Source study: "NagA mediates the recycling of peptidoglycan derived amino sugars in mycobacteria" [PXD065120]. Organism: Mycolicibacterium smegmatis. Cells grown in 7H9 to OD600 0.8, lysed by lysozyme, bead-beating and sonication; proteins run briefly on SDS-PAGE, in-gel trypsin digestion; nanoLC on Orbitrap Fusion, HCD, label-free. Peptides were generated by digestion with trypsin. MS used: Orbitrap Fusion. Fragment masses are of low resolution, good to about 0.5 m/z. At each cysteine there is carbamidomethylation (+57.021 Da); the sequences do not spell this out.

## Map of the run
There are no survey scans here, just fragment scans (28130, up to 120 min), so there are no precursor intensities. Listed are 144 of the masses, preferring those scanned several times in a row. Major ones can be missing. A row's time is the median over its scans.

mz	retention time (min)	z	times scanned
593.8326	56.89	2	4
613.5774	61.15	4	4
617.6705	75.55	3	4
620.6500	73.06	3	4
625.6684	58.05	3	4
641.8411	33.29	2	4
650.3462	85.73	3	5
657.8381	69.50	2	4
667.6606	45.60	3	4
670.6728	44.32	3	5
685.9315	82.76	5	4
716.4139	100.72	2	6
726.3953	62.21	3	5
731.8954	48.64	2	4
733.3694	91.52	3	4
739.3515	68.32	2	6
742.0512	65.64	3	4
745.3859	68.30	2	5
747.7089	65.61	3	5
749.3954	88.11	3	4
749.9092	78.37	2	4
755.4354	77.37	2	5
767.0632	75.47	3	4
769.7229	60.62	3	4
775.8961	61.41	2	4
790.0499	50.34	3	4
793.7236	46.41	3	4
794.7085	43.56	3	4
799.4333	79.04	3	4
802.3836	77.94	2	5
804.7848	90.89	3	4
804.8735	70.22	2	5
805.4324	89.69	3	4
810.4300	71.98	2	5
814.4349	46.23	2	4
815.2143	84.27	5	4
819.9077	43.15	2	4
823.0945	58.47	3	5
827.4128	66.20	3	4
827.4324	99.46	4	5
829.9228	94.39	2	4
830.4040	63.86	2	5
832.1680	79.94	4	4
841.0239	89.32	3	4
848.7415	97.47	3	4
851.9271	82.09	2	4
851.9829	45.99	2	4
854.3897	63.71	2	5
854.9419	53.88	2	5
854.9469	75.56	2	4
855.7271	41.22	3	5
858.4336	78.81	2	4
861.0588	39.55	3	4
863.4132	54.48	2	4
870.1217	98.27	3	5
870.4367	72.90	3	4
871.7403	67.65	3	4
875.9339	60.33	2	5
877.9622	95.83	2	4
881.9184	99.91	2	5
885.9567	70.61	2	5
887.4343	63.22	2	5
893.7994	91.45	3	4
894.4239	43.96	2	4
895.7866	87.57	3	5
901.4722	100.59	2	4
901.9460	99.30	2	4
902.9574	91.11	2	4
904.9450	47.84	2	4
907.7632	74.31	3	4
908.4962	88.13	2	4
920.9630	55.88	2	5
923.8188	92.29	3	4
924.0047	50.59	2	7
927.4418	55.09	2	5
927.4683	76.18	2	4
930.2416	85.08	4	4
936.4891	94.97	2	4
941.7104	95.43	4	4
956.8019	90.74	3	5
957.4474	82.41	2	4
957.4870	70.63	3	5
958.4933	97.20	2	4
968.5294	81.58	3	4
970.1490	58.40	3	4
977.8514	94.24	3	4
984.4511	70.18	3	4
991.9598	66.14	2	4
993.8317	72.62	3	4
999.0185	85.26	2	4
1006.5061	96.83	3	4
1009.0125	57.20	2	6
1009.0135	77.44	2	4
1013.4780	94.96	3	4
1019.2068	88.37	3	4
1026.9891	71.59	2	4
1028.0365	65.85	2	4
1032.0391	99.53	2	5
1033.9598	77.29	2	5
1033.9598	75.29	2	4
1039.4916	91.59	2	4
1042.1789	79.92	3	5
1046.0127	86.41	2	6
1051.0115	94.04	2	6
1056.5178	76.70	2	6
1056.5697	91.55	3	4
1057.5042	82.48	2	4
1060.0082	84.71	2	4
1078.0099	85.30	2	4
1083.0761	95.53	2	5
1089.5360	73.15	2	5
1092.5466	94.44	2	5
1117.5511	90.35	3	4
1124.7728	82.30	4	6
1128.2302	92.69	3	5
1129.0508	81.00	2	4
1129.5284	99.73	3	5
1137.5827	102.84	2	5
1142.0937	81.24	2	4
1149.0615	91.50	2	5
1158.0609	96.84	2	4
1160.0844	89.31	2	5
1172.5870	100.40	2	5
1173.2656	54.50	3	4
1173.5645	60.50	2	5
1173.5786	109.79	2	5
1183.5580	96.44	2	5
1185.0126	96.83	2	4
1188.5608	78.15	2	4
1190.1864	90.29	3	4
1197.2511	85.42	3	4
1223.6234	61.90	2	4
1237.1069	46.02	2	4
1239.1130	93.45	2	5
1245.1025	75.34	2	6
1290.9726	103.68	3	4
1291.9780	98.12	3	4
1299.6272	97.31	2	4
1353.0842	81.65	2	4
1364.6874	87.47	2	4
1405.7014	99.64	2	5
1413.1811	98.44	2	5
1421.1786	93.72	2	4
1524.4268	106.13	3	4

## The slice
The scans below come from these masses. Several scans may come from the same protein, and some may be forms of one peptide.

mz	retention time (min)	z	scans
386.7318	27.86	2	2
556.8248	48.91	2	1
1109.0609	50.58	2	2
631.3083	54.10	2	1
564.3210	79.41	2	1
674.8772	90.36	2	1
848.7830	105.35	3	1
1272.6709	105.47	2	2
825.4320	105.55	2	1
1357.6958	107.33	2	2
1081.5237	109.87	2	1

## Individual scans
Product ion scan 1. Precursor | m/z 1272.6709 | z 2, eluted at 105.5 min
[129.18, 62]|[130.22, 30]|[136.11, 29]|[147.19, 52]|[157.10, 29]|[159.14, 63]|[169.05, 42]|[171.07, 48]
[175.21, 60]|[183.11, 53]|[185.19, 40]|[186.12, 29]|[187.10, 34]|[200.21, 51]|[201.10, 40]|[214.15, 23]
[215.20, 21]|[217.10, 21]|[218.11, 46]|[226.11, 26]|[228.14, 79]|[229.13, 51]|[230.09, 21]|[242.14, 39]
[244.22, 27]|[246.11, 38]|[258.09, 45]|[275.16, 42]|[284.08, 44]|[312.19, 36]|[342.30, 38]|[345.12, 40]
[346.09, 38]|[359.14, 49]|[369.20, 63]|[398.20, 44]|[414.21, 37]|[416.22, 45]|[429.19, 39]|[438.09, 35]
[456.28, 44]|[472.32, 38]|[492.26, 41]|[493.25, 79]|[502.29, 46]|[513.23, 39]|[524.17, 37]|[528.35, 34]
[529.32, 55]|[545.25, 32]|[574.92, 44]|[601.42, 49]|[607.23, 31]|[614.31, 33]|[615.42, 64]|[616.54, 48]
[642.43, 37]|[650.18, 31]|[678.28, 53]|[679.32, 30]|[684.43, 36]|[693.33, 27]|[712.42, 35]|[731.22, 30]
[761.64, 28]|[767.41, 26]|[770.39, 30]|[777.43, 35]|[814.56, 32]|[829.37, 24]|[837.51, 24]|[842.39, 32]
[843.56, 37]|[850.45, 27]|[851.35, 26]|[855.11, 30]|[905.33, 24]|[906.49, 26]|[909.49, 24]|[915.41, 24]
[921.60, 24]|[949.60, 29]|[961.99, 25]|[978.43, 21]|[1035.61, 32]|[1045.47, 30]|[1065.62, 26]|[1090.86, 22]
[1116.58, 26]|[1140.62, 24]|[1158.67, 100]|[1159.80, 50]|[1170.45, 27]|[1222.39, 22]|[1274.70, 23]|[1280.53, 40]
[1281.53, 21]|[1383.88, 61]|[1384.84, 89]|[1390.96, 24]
Fragment annotation:
136.11 imm. Y
157.10 y1-H2O
171.07 b2
175.21 y1
200.21 a3
228.14 b3
246.11 y2
359.14 y3
456.28 b5
472.32 y4
601.42 y5
770.39 b9
843.56 y7
1140.62 y10-H2O
1158.67 y10
1159.80 y10+i
1383.88 y12
What it could be:
- VAGLDAGADDYLPKPFALEELLAR, 99%

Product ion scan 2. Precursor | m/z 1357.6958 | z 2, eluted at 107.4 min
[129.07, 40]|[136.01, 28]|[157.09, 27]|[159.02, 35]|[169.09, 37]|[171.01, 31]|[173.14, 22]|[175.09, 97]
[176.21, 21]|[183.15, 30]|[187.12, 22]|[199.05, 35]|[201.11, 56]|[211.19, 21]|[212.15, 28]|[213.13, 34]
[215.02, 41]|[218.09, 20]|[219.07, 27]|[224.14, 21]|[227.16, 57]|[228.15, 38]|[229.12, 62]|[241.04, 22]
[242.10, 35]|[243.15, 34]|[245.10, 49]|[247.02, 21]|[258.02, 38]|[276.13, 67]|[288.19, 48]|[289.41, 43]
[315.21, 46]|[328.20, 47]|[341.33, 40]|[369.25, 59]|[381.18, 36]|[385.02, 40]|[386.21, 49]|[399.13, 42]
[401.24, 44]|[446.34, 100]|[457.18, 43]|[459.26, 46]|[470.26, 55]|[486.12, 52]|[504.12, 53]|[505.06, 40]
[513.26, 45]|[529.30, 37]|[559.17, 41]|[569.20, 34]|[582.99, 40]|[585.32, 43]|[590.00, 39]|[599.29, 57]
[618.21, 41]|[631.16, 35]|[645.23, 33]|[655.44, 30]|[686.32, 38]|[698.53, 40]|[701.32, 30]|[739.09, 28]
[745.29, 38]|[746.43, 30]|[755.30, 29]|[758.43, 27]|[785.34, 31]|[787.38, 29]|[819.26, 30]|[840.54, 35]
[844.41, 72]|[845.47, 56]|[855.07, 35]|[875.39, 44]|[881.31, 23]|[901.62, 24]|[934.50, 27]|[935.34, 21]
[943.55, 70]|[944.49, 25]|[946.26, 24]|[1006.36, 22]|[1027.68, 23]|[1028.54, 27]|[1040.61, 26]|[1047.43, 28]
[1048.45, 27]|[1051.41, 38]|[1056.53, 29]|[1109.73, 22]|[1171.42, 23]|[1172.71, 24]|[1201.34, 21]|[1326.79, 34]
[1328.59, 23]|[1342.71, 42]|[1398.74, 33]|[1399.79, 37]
Fragment annotation:
157.09 y1-H2O
171.01 b2-H2O
175.09 y1
242.10 b3-H2O
276.13 y2
446.34 y4
486.12 b5-H2O
504.12 b5
745.29 y7
844.41 y8
943.55 y9
944.49 y9+i
946.26 b9
1040.61 y21-H2O^2
1056.53 y10
1398.74 y14
What it could be:
- STADELVETAEGLGGLDIVVNNAGITR, 99%

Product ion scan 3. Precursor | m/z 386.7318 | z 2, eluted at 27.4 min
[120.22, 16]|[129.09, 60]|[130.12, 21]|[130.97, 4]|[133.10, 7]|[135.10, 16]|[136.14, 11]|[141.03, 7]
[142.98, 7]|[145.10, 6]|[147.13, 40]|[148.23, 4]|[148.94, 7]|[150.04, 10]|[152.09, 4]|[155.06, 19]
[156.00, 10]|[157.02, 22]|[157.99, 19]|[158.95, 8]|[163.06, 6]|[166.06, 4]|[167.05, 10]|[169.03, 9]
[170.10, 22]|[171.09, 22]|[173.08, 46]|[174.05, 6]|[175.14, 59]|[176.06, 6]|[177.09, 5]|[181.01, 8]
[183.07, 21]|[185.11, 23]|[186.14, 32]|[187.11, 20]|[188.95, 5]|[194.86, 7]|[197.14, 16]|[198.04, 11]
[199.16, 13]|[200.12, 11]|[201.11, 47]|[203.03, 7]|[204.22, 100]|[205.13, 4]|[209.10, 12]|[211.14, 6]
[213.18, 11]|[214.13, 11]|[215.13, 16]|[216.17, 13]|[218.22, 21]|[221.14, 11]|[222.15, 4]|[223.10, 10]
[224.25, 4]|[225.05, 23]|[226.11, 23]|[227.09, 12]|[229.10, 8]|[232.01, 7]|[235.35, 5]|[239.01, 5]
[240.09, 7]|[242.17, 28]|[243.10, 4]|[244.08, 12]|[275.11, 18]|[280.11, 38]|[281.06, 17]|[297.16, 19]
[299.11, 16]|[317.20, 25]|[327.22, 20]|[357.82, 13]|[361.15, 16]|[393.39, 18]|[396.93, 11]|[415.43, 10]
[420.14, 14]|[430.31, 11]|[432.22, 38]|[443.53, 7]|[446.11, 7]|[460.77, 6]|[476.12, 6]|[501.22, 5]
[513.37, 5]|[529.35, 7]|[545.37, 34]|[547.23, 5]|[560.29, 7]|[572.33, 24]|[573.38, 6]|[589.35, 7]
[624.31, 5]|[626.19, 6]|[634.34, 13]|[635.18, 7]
Fragment annotation:
129.09 y1-H2O
147.13 y1
173.08 a2
183.07 b2-H2O
201.11 b2
218.22 y2
244.08 a3
572.33 y6
573.38 y6+i
What it could be:
- AEAIGLAK, 50%
- anything else, 50%

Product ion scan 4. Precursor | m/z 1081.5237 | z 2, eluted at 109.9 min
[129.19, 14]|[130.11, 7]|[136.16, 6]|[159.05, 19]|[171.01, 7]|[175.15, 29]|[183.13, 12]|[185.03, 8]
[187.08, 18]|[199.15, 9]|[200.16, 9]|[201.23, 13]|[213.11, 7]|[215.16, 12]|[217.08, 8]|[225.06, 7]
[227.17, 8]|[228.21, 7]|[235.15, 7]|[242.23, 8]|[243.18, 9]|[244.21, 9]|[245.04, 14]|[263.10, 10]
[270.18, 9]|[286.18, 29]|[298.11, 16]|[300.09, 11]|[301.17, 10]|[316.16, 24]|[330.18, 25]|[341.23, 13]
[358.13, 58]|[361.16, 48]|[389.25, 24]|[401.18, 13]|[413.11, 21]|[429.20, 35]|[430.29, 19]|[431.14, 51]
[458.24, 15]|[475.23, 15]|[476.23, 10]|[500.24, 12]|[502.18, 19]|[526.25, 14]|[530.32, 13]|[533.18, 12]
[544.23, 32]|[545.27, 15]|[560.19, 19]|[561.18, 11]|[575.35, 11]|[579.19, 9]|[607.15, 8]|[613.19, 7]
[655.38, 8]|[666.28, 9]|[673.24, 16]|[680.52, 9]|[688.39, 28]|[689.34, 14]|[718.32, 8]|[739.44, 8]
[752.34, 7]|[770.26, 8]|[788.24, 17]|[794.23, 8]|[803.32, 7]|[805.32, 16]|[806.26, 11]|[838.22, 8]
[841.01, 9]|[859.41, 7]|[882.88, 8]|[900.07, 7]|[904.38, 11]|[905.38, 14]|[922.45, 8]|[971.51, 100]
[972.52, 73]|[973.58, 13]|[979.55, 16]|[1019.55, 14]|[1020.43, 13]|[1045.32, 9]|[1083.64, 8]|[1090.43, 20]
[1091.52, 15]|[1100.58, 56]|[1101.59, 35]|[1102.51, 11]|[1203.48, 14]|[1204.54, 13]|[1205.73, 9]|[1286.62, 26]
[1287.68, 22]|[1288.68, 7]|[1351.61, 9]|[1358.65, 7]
Fragment annotation:
159.05 imm. W
175.15 y1
270.18 y2-H2O
358.13 b3-NH3
389.25 y3
429.20 b4-NH3
533.18 a5
544.23 b5-NH3
545.27 b5-NH3+i
575.35 y5
673.24 b6-NH3
688.39 y6
689.34 y6+i
788.24 b7-NH3
803.32 y7
805.32 b7
859.41 b8-NH3
971.51 y9
972.52 y9+i
1045.32 b9-NH3
1100.58 y10
1101.59 y10+i
1286.62 y11
1287.68 y11+i
What it could be:
- QFVADEDAWEPADLSVTLR, 98%

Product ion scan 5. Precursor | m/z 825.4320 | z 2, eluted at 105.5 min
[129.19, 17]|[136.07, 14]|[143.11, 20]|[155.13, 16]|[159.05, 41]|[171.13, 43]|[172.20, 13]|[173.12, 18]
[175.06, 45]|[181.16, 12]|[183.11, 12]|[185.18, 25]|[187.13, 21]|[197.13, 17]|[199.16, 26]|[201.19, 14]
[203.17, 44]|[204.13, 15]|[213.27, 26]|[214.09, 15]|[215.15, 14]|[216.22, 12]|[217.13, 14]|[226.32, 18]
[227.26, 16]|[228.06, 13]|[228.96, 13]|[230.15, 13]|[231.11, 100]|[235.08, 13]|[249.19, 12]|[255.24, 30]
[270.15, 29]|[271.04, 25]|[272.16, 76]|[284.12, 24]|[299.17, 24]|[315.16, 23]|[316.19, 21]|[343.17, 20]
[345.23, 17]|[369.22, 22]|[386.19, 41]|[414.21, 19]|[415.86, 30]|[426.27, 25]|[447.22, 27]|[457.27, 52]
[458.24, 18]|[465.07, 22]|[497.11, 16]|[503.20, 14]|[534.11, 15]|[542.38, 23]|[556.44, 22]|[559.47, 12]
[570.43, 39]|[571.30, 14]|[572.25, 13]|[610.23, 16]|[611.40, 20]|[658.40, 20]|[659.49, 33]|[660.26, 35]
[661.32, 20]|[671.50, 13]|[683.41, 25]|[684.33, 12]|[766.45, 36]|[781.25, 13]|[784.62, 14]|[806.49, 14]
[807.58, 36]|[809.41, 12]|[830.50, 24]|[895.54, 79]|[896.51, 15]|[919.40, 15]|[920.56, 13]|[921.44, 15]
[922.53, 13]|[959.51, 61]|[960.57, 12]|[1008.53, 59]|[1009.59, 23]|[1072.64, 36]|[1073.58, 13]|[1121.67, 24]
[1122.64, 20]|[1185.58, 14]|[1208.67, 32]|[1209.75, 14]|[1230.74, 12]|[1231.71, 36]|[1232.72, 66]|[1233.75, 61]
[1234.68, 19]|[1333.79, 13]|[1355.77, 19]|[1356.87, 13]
Fragment annotation:
175.06 y1
203.17 a2
231.11 b2
272.16 y2
369.22 y3-NH3
386.19 y3
415.86 y7^2
447.22 b4-H2O
457.27 y4
458.24 y4+i
465.07 b4
570.43 y5
571.30 y5+i
683.41 y6
684.33 y6+i
830.50 y7
959.51 y8
960.57 y8+i
1072.64 y9
1073.58 y9+i
1185.58 y10
What it could be:
- TEFSLLEM[Oxidation]LIANPR, 99%

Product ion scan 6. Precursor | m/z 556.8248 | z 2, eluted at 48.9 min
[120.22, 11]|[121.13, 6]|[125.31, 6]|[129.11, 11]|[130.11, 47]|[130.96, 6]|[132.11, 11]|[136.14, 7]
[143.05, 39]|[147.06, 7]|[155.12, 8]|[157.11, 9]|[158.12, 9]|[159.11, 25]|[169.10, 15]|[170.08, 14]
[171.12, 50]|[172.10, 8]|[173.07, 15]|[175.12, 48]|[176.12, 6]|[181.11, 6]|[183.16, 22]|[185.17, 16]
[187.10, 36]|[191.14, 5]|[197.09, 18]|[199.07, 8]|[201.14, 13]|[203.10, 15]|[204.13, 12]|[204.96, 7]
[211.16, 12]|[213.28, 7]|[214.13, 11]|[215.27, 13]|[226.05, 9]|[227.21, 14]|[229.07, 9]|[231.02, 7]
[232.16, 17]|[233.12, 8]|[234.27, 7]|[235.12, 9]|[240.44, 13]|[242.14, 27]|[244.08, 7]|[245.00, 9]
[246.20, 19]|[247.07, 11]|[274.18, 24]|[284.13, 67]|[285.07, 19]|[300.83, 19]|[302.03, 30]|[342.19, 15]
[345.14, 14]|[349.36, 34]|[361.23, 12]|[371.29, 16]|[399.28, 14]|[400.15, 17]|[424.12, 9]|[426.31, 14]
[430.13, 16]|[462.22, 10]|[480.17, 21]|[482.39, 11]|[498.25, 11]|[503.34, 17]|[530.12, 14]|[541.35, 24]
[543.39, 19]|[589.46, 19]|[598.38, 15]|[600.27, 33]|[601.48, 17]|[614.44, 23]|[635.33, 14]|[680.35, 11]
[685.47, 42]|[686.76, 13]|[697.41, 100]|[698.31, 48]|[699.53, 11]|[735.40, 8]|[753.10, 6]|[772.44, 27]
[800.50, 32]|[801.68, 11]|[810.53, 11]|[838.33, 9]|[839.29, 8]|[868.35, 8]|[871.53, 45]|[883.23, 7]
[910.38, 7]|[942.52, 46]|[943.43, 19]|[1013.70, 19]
Fragment annotation:
143.05 a2
157.11 y1-H2O
171.12 b2
175.12 y1
214.13 a3
242.14 b3
246.20 y2
543.39 y5
614.44 y6
685.47 y7
800.50 y8
801.68 y8+i
871.53 y9
942.52 y10
943.43 y10+i
1013.70 y11
What it could be:
- VAAADAALLAAR, 99%

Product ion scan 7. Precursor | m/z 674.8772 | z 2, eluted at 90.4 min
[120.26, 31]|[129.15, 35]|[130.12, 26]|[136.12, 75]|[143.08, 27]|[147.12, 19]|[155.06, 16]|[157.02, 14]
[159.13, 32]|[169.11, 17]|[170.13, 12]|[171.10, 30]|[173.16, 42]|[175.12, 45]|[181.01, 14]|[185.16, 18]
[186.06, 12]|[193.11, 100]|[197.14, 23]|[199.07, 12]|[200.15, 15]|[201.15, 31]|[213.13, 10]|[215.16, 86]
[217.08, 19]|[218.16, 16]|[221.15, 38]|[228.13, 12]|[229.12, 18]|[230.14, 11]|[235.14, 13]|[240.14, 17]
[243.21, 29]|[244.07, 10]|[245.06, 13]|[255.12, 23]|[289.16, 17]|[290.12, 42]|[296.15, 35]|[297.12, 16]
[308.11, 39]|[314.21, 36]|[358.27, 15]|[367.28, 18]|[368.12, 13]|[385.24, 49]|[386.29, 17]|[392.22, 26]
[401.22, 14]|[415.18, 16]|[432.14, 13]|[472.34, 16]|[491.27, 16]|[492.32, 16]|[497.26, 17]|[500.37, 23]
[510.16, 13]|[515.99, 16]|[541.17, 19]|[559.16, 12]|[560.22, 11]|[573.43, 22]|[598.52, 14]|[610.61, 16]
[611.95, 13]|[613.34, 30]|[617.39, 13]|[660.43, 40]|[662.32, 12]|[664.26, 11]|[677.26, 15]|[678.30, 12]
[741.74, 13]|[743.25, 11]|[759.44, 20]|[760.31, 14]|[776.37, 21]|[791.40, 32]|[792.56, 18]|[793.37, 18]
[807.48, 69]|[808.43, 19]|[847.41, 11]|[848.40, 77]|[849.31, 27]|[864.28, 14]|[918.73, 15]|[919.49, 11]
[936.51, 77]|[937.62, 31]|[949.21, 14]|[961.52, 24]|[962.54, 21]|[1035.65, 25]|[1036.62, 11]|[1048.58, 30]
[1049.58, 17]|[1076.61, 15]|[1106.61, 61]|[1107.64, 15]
Fragment annotation:
120.26 imm. F
175.12 y1
215.16 a2
243.21 b2
296.15 b3-H2O
314.21 b3
385.24 a4
401.22 y3
472.34 y4
573.43 y5
660.43 y6
776.37 b7
807.48 y7
808.43 y7+i
936.51 y8
937.62 y8+i
1035.65 y9
1036.62 y9+i
1106.61 y10
1107.64 y10+i
What it could be:
- EIAVEFSTALLR, 99%

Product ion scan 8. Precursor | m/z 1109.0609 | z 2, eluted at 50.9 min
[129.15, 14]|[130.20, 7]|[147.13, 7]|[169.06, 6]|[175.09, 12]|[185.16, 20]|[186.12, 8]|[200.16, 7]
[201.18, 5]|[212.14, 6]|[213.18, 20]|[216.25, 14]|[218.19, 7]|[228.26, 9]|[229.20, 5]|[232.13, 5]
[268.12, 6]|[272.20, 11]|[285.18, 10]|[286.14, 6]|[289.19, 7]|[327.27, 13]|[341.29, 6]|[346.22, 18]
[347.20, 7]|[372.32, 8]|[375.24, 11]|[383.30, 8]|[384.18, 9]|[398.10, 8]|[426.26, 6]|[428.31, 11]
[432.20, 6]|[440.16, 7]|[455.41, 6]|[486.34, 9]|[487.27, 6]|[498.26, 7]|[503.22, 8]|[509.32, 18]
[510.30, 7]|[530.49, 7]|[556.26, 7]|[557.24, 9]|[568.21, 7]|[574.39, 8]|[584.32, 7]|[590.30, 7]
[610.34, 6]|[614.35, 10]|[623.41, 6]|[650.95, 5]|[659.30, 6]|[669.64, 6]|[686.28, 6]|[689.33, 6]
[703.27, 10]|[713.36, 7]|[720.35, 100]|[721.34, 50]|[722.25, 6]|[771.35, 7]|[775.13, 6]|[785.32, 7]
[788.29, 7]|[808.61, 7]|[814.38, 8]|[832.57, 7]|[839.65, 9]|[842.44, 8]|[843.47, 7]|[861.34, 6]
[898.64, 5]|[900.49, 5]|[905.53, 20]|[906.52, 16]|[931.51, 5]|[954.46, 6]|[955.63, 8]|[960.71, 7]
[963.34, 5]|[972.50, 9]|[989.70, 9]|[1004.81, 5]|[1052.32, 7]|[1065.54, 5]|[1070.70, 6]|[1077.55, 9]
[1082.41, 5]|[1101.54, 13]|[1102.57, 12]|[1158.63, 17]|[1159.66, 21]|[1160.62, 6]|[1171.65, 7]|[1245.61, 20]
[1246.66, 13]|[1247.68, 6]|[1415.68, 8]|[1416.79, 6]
Fragment annotation:
129.15 y1-H2O
147.13 y1
185.16 a2
200.16 y2-H2O
213.18 b2
218.19 y2
272.20 y3-NH3
289.19 y3
327.27 b3
346.22 y4
428.31 b4
498.26 b5-NH3
509.32 y5
510.30 y5+i
574.39 a6
584.32 b6-H2O
614.35 y13-H2O^2
703.27 y7-NH3 or a7
713.36 b7-H2O
720.35 y7
721.34 y7+i
785.32 b8-NH3
842.44 b9-NH3
905.53 y9
954.46 b10-H2O
955.63 b10-NH3
972.50 b10
1101.54 y11
1158.63 y12
1245.61 y13
1246.66 y13+i
1415.68 y15
1416.79 y15+i
What it could be:
- VINTSSEAGLSGPVGQPNYGAAK, 99%

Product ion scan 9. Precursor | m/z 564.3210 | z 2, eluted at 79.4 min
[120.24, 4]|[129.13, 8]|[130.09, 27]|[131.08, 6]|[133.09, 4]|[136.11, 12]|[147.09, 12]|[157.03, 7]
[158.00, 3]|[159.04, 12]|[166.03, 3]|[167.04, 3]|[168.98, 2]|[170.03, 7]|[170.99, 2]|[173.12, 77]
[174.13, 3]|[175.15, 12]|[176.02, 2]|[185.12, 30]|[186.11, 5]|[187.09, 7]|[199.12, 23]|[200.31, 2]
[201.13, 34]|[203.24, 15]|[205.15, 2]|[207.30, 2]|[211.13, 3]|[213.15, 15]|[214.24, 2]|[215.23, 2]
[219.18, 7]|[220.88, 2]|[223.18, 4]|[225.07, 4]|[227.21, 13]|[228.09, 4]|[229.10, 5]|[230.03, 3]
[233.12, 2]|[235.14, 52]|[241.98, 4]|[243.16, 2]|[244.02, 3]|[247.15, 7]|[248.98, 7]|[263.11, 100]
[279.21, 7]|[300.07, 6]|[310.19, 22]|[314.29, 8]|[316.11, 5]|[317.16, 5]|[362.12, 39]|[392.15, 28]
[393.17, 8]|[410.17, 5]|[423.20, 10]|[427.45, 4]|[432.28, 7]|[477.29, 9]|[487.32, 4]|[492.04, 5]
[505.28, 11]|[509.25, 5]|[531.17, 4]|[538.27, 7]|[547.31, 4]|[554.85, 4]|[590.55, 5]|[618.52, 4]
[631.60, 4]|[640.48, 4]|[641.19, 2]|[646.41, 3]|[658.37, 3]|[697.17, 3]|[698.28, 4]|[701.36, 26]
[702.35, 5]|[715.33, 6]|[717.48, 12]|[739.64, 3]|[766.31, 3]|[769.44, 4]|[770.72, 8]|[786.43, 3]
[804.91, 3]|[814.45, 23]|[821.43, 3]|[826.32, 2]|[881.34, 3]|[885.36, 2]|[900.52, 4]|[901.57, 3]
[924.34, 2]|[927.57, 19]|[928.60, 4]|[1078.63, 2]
Fragment annotation:
129.13 y1-H2O
130.09 y1-NH3
136.11 imm. Y
147.09 y1
173.12 a2
201.13 b2
310.19 y2
314.29 b3
423.20 y3
427.45 b4
538.27 y4
701.36 y5
702.35 y5+i
814.45 y6
927.57 y7
928.60 y7+i
What it could be:
- SLILYDIYK, 99%

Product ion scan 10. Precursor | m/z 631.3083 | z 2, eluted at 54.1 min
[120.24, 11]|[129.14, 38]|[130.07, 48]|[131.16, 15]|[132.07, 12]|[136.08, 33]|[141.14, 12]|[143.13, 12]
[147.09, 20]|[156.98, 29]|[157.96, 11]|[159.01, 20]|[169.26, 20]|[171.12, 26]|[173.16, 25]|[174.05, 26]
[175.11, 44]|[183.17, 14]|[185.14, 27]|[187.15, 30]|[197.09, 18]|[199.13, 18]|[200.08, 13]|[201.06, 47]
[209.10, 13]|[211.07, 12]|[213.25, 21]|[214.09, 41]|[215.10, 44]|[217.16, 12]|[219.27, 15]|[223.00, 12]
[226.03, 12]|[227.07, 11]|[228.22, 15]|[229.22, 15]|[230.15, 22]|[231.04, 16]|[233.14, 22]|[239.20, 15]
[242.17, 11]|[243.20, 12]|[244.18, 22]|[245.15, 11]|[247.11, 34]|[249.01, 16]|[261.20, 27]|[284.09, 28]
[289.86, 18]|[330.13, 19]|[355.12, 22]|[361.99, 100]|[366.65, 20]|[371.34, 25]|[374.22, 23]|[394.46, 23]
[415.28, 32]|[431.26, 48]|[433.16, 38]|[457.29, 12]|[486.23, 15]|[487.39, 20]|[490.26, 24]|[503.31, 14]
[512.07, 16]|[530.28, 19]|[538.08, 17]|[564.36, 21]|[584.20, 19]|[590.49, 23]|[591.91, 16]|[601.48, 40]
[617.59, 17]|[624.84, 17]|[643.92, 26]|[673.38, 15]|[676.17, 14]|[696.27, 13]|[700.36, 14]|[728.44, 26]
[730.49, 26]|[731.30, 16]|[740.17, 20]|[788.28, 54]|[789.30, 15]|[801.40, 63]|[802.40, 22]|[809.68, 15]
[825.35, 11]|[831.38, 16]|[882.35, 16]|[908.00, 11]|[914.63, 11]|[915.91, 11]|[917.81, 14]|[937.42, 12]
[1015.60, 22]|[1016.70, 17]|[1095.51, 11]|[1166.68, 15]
Fragment annotation:
129.14 y1-H2O
147.09 y1
229.22 b2-H2O
243.20 y2-H2O
244.18 y2-NH3
247.11 b2
261.20 y2
361.99 b3
374.22 y3
431.26 y4
433.16 a4
530.28 y5
601.48 y6
730.49 y7
801.40 y8
802.40 y8+i
831.38 b8
1015.60 y10
1016.70 y10+i
What it could be:
- MDDVAEAVGLNK, 99%

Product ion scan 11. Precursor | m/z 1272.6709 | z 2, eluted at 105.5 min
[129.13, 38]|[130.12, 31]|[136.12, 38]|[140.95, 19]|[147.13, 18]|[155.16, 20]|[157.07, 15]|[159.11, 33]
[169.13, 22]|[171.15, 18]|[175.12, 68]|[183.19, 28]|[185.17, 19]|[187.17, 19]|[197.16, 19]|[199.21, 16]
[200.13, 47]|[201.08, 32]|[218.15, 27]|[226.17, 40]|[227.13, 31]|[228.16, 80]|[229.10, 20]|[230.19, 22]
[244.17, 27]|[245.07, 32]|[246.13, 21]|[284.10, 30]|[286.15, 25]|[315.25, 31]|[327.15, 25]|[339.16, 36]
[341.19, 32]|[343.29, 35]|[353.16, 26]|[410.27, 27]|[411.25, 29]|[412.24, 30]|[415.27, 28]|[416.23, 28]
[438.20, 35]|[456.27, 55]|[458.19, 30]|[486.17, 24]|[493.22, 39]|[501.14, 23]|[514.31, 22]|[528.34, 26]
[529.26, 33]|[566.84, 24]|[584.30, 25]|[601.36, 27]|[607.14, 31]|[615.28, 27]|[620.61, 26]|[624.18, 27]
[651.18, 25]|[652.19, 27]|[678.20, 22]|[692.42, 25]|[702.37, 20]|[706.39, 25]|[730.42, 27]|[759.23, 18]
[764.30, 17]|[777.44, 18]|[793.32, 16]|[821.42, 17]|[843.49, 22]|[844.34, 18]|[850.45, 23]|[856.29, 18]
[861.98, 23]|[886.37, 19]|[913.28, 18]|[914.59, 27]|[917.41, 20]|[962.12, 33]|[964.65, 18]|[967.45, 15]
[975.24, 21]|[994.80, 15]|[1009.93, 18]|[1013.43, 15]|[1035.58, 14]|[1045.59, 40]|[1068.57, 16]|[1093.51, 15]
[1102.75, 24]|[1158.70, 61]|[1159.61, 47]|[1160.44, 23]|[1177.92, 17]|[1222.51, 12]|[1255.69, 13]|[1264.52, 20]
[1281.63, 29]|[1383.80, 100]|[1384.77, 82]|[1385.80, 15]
Same precursor as scan 1 and at about the same time. The peaks in common include scan 1's b3, b5, y1, y2, y5, y7, y10 and y12.
Fragment annotation:
136.12 imm. Y
157.07 y1-H2O
171.15 b2
175.12 y1
200.13 a3
228.16 b3
246.13 y2
341.19 b4
438.20 b5-H2O
456.27 b5
584.30 b7
601.36 y5
692.42 y12^2
730.42 y6
843.49 y7
914.59 y8
1102.75 y20^2
1158.70 y10
1159.61 y10+i
1383.80 y12
1384.77 y12+i
What it could be:
- VAGLDAGADDYLPKPFALEELLAR, 99%

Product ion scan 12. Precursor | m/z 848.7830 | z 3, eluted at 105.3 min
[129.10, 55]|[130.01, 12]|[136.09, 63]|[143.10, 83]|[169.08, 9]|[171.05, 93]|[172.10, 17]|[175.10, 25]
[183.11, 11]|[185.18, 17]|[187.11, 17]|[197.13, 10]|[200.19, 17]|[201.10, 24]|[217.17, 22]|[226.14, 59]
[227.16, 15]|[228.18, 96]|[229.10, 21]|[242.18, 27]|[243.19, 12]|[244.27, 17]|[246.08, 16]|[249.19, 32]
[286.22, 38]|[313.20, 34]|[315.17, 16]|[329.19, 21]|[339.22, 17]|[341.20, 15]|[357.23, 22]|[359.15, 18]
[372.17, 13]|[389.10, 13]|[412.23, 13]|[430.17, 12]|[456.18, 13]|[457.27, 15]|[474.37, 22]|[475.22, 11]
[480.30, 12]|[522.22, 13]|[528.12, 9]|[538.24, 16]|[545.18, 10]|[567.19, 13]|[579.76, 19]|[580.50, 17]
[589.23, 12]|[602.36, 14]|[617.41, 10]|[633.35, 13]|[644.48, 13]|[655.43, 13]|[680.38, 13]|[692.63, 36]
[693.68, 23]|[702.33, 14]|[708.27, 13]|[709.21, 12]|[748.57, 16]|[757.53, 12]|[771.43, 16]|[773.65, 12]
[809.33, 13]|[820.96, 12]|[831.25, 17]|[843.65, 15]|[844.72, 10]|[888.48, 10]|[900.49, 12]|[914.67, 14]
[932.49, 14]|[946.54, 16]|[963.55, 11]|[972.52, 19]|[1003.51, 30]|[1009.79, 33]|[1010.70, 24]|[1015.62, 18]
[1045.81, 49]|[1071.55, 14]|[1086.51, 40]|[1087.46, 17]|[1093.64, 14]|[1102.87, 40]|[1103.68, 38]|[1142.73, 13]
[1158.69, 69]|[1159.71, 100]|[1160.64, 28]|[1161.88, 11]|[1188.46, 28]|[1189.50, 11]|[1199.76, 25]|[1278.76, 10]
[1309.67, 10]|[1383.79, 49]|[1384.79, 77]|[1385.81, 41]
The same neutral mass as scan 1, at another charge and at about the same time. The peaks in common include scan 1's b2, b5, y1, y2, y3, y10 and y12.
Fragment annotation:
136.09 imm. Y
143.10 a2
171.05 b2
175.10 y1
200.19 a3
228.18 b3 or y2-H2O
246.08 y2
313.20 a4
341.20 b4
359.15 y3
456.18 b5
655.43 b8
692.63 y12^2
888.48 y15^2
914.67 y8
1009.79 y18^2
1093.64 b21^2 or y20-H2O^2
1102.87 y20^2
1158.69 y10
1383.79 y12
What it could be:
- VAGLDAGADDYLPKPFALEELLAR, 99%

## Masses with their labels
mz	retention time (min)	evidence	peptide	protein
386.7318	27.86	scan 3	AEAIGLAK (uncertain)	Short-chain dehydrogenase/reductase SDR (I7G970), if the peptide is right
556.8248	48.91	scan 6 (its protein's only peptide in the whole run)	VAAADAALLAAR	Acyl-CoA dehydrogenase (A0R501) (rests on one peptide)
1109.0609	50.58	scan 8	VINTSSEAGLSGPVGQPNYGAAK	Short-chain dehydrogenase/reductase SDR (I7G970)
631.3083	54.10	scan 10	MDDVAEAVGLNK	Transcriptional regulatory protein (Possibly TetR-family) (I7FCH9)
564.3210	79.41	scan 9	SLILYDIYK	Transcriptional regulatory protein (Possibly TetR-family) (I7FCH9)
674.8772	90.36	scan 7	EIAVEFSTALLR	Transcriptional regulatory protein (Possibly TetR-family) (I7FCH9)
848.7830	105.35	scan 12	VAGLDAGADDYLPKPFALEELLAR	mprA
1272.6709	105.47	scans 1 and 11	VAGLDAGADDYLPKPFALEELLAR	mprA
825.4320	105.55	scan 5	TEFSLLEM[Oxidation]LIANPR	mprA
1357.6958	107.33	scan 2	STADELVETAEGLGGLDIVVNNAGITR	Short-chain dehydrogenase/reductase SDR (I7G970)
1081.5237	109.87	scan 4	QFVADEDAWEPADLSVTLR	Short-chain dehydrogenase/reductase SDR (I7G970)

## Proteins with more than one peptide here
- Scans 1, 5, 11 and 12: 2 peptides of Response regulator MprA (mprA, A0R3I8). These scans cover residues 90-113 and 158-171 of its 230 residues.
- Scans 2, 4 and 8: 3 peptides of Short-chain dehydrogenase/reductase SDR (MSMEI_5743, I7G970). These scans cover residues 85-111, 160-182 and 276-294 of its 316 residues. Scan 3 may belong here too.
- Scans 7, 9 and 10: 3 peptides of Transcriptional regulatory protein (Possibly TetR-family) (MSMEI_0116, I7FCH9). These scans cover residues 33-44, 55-63 and 182-193 of its 219 residues.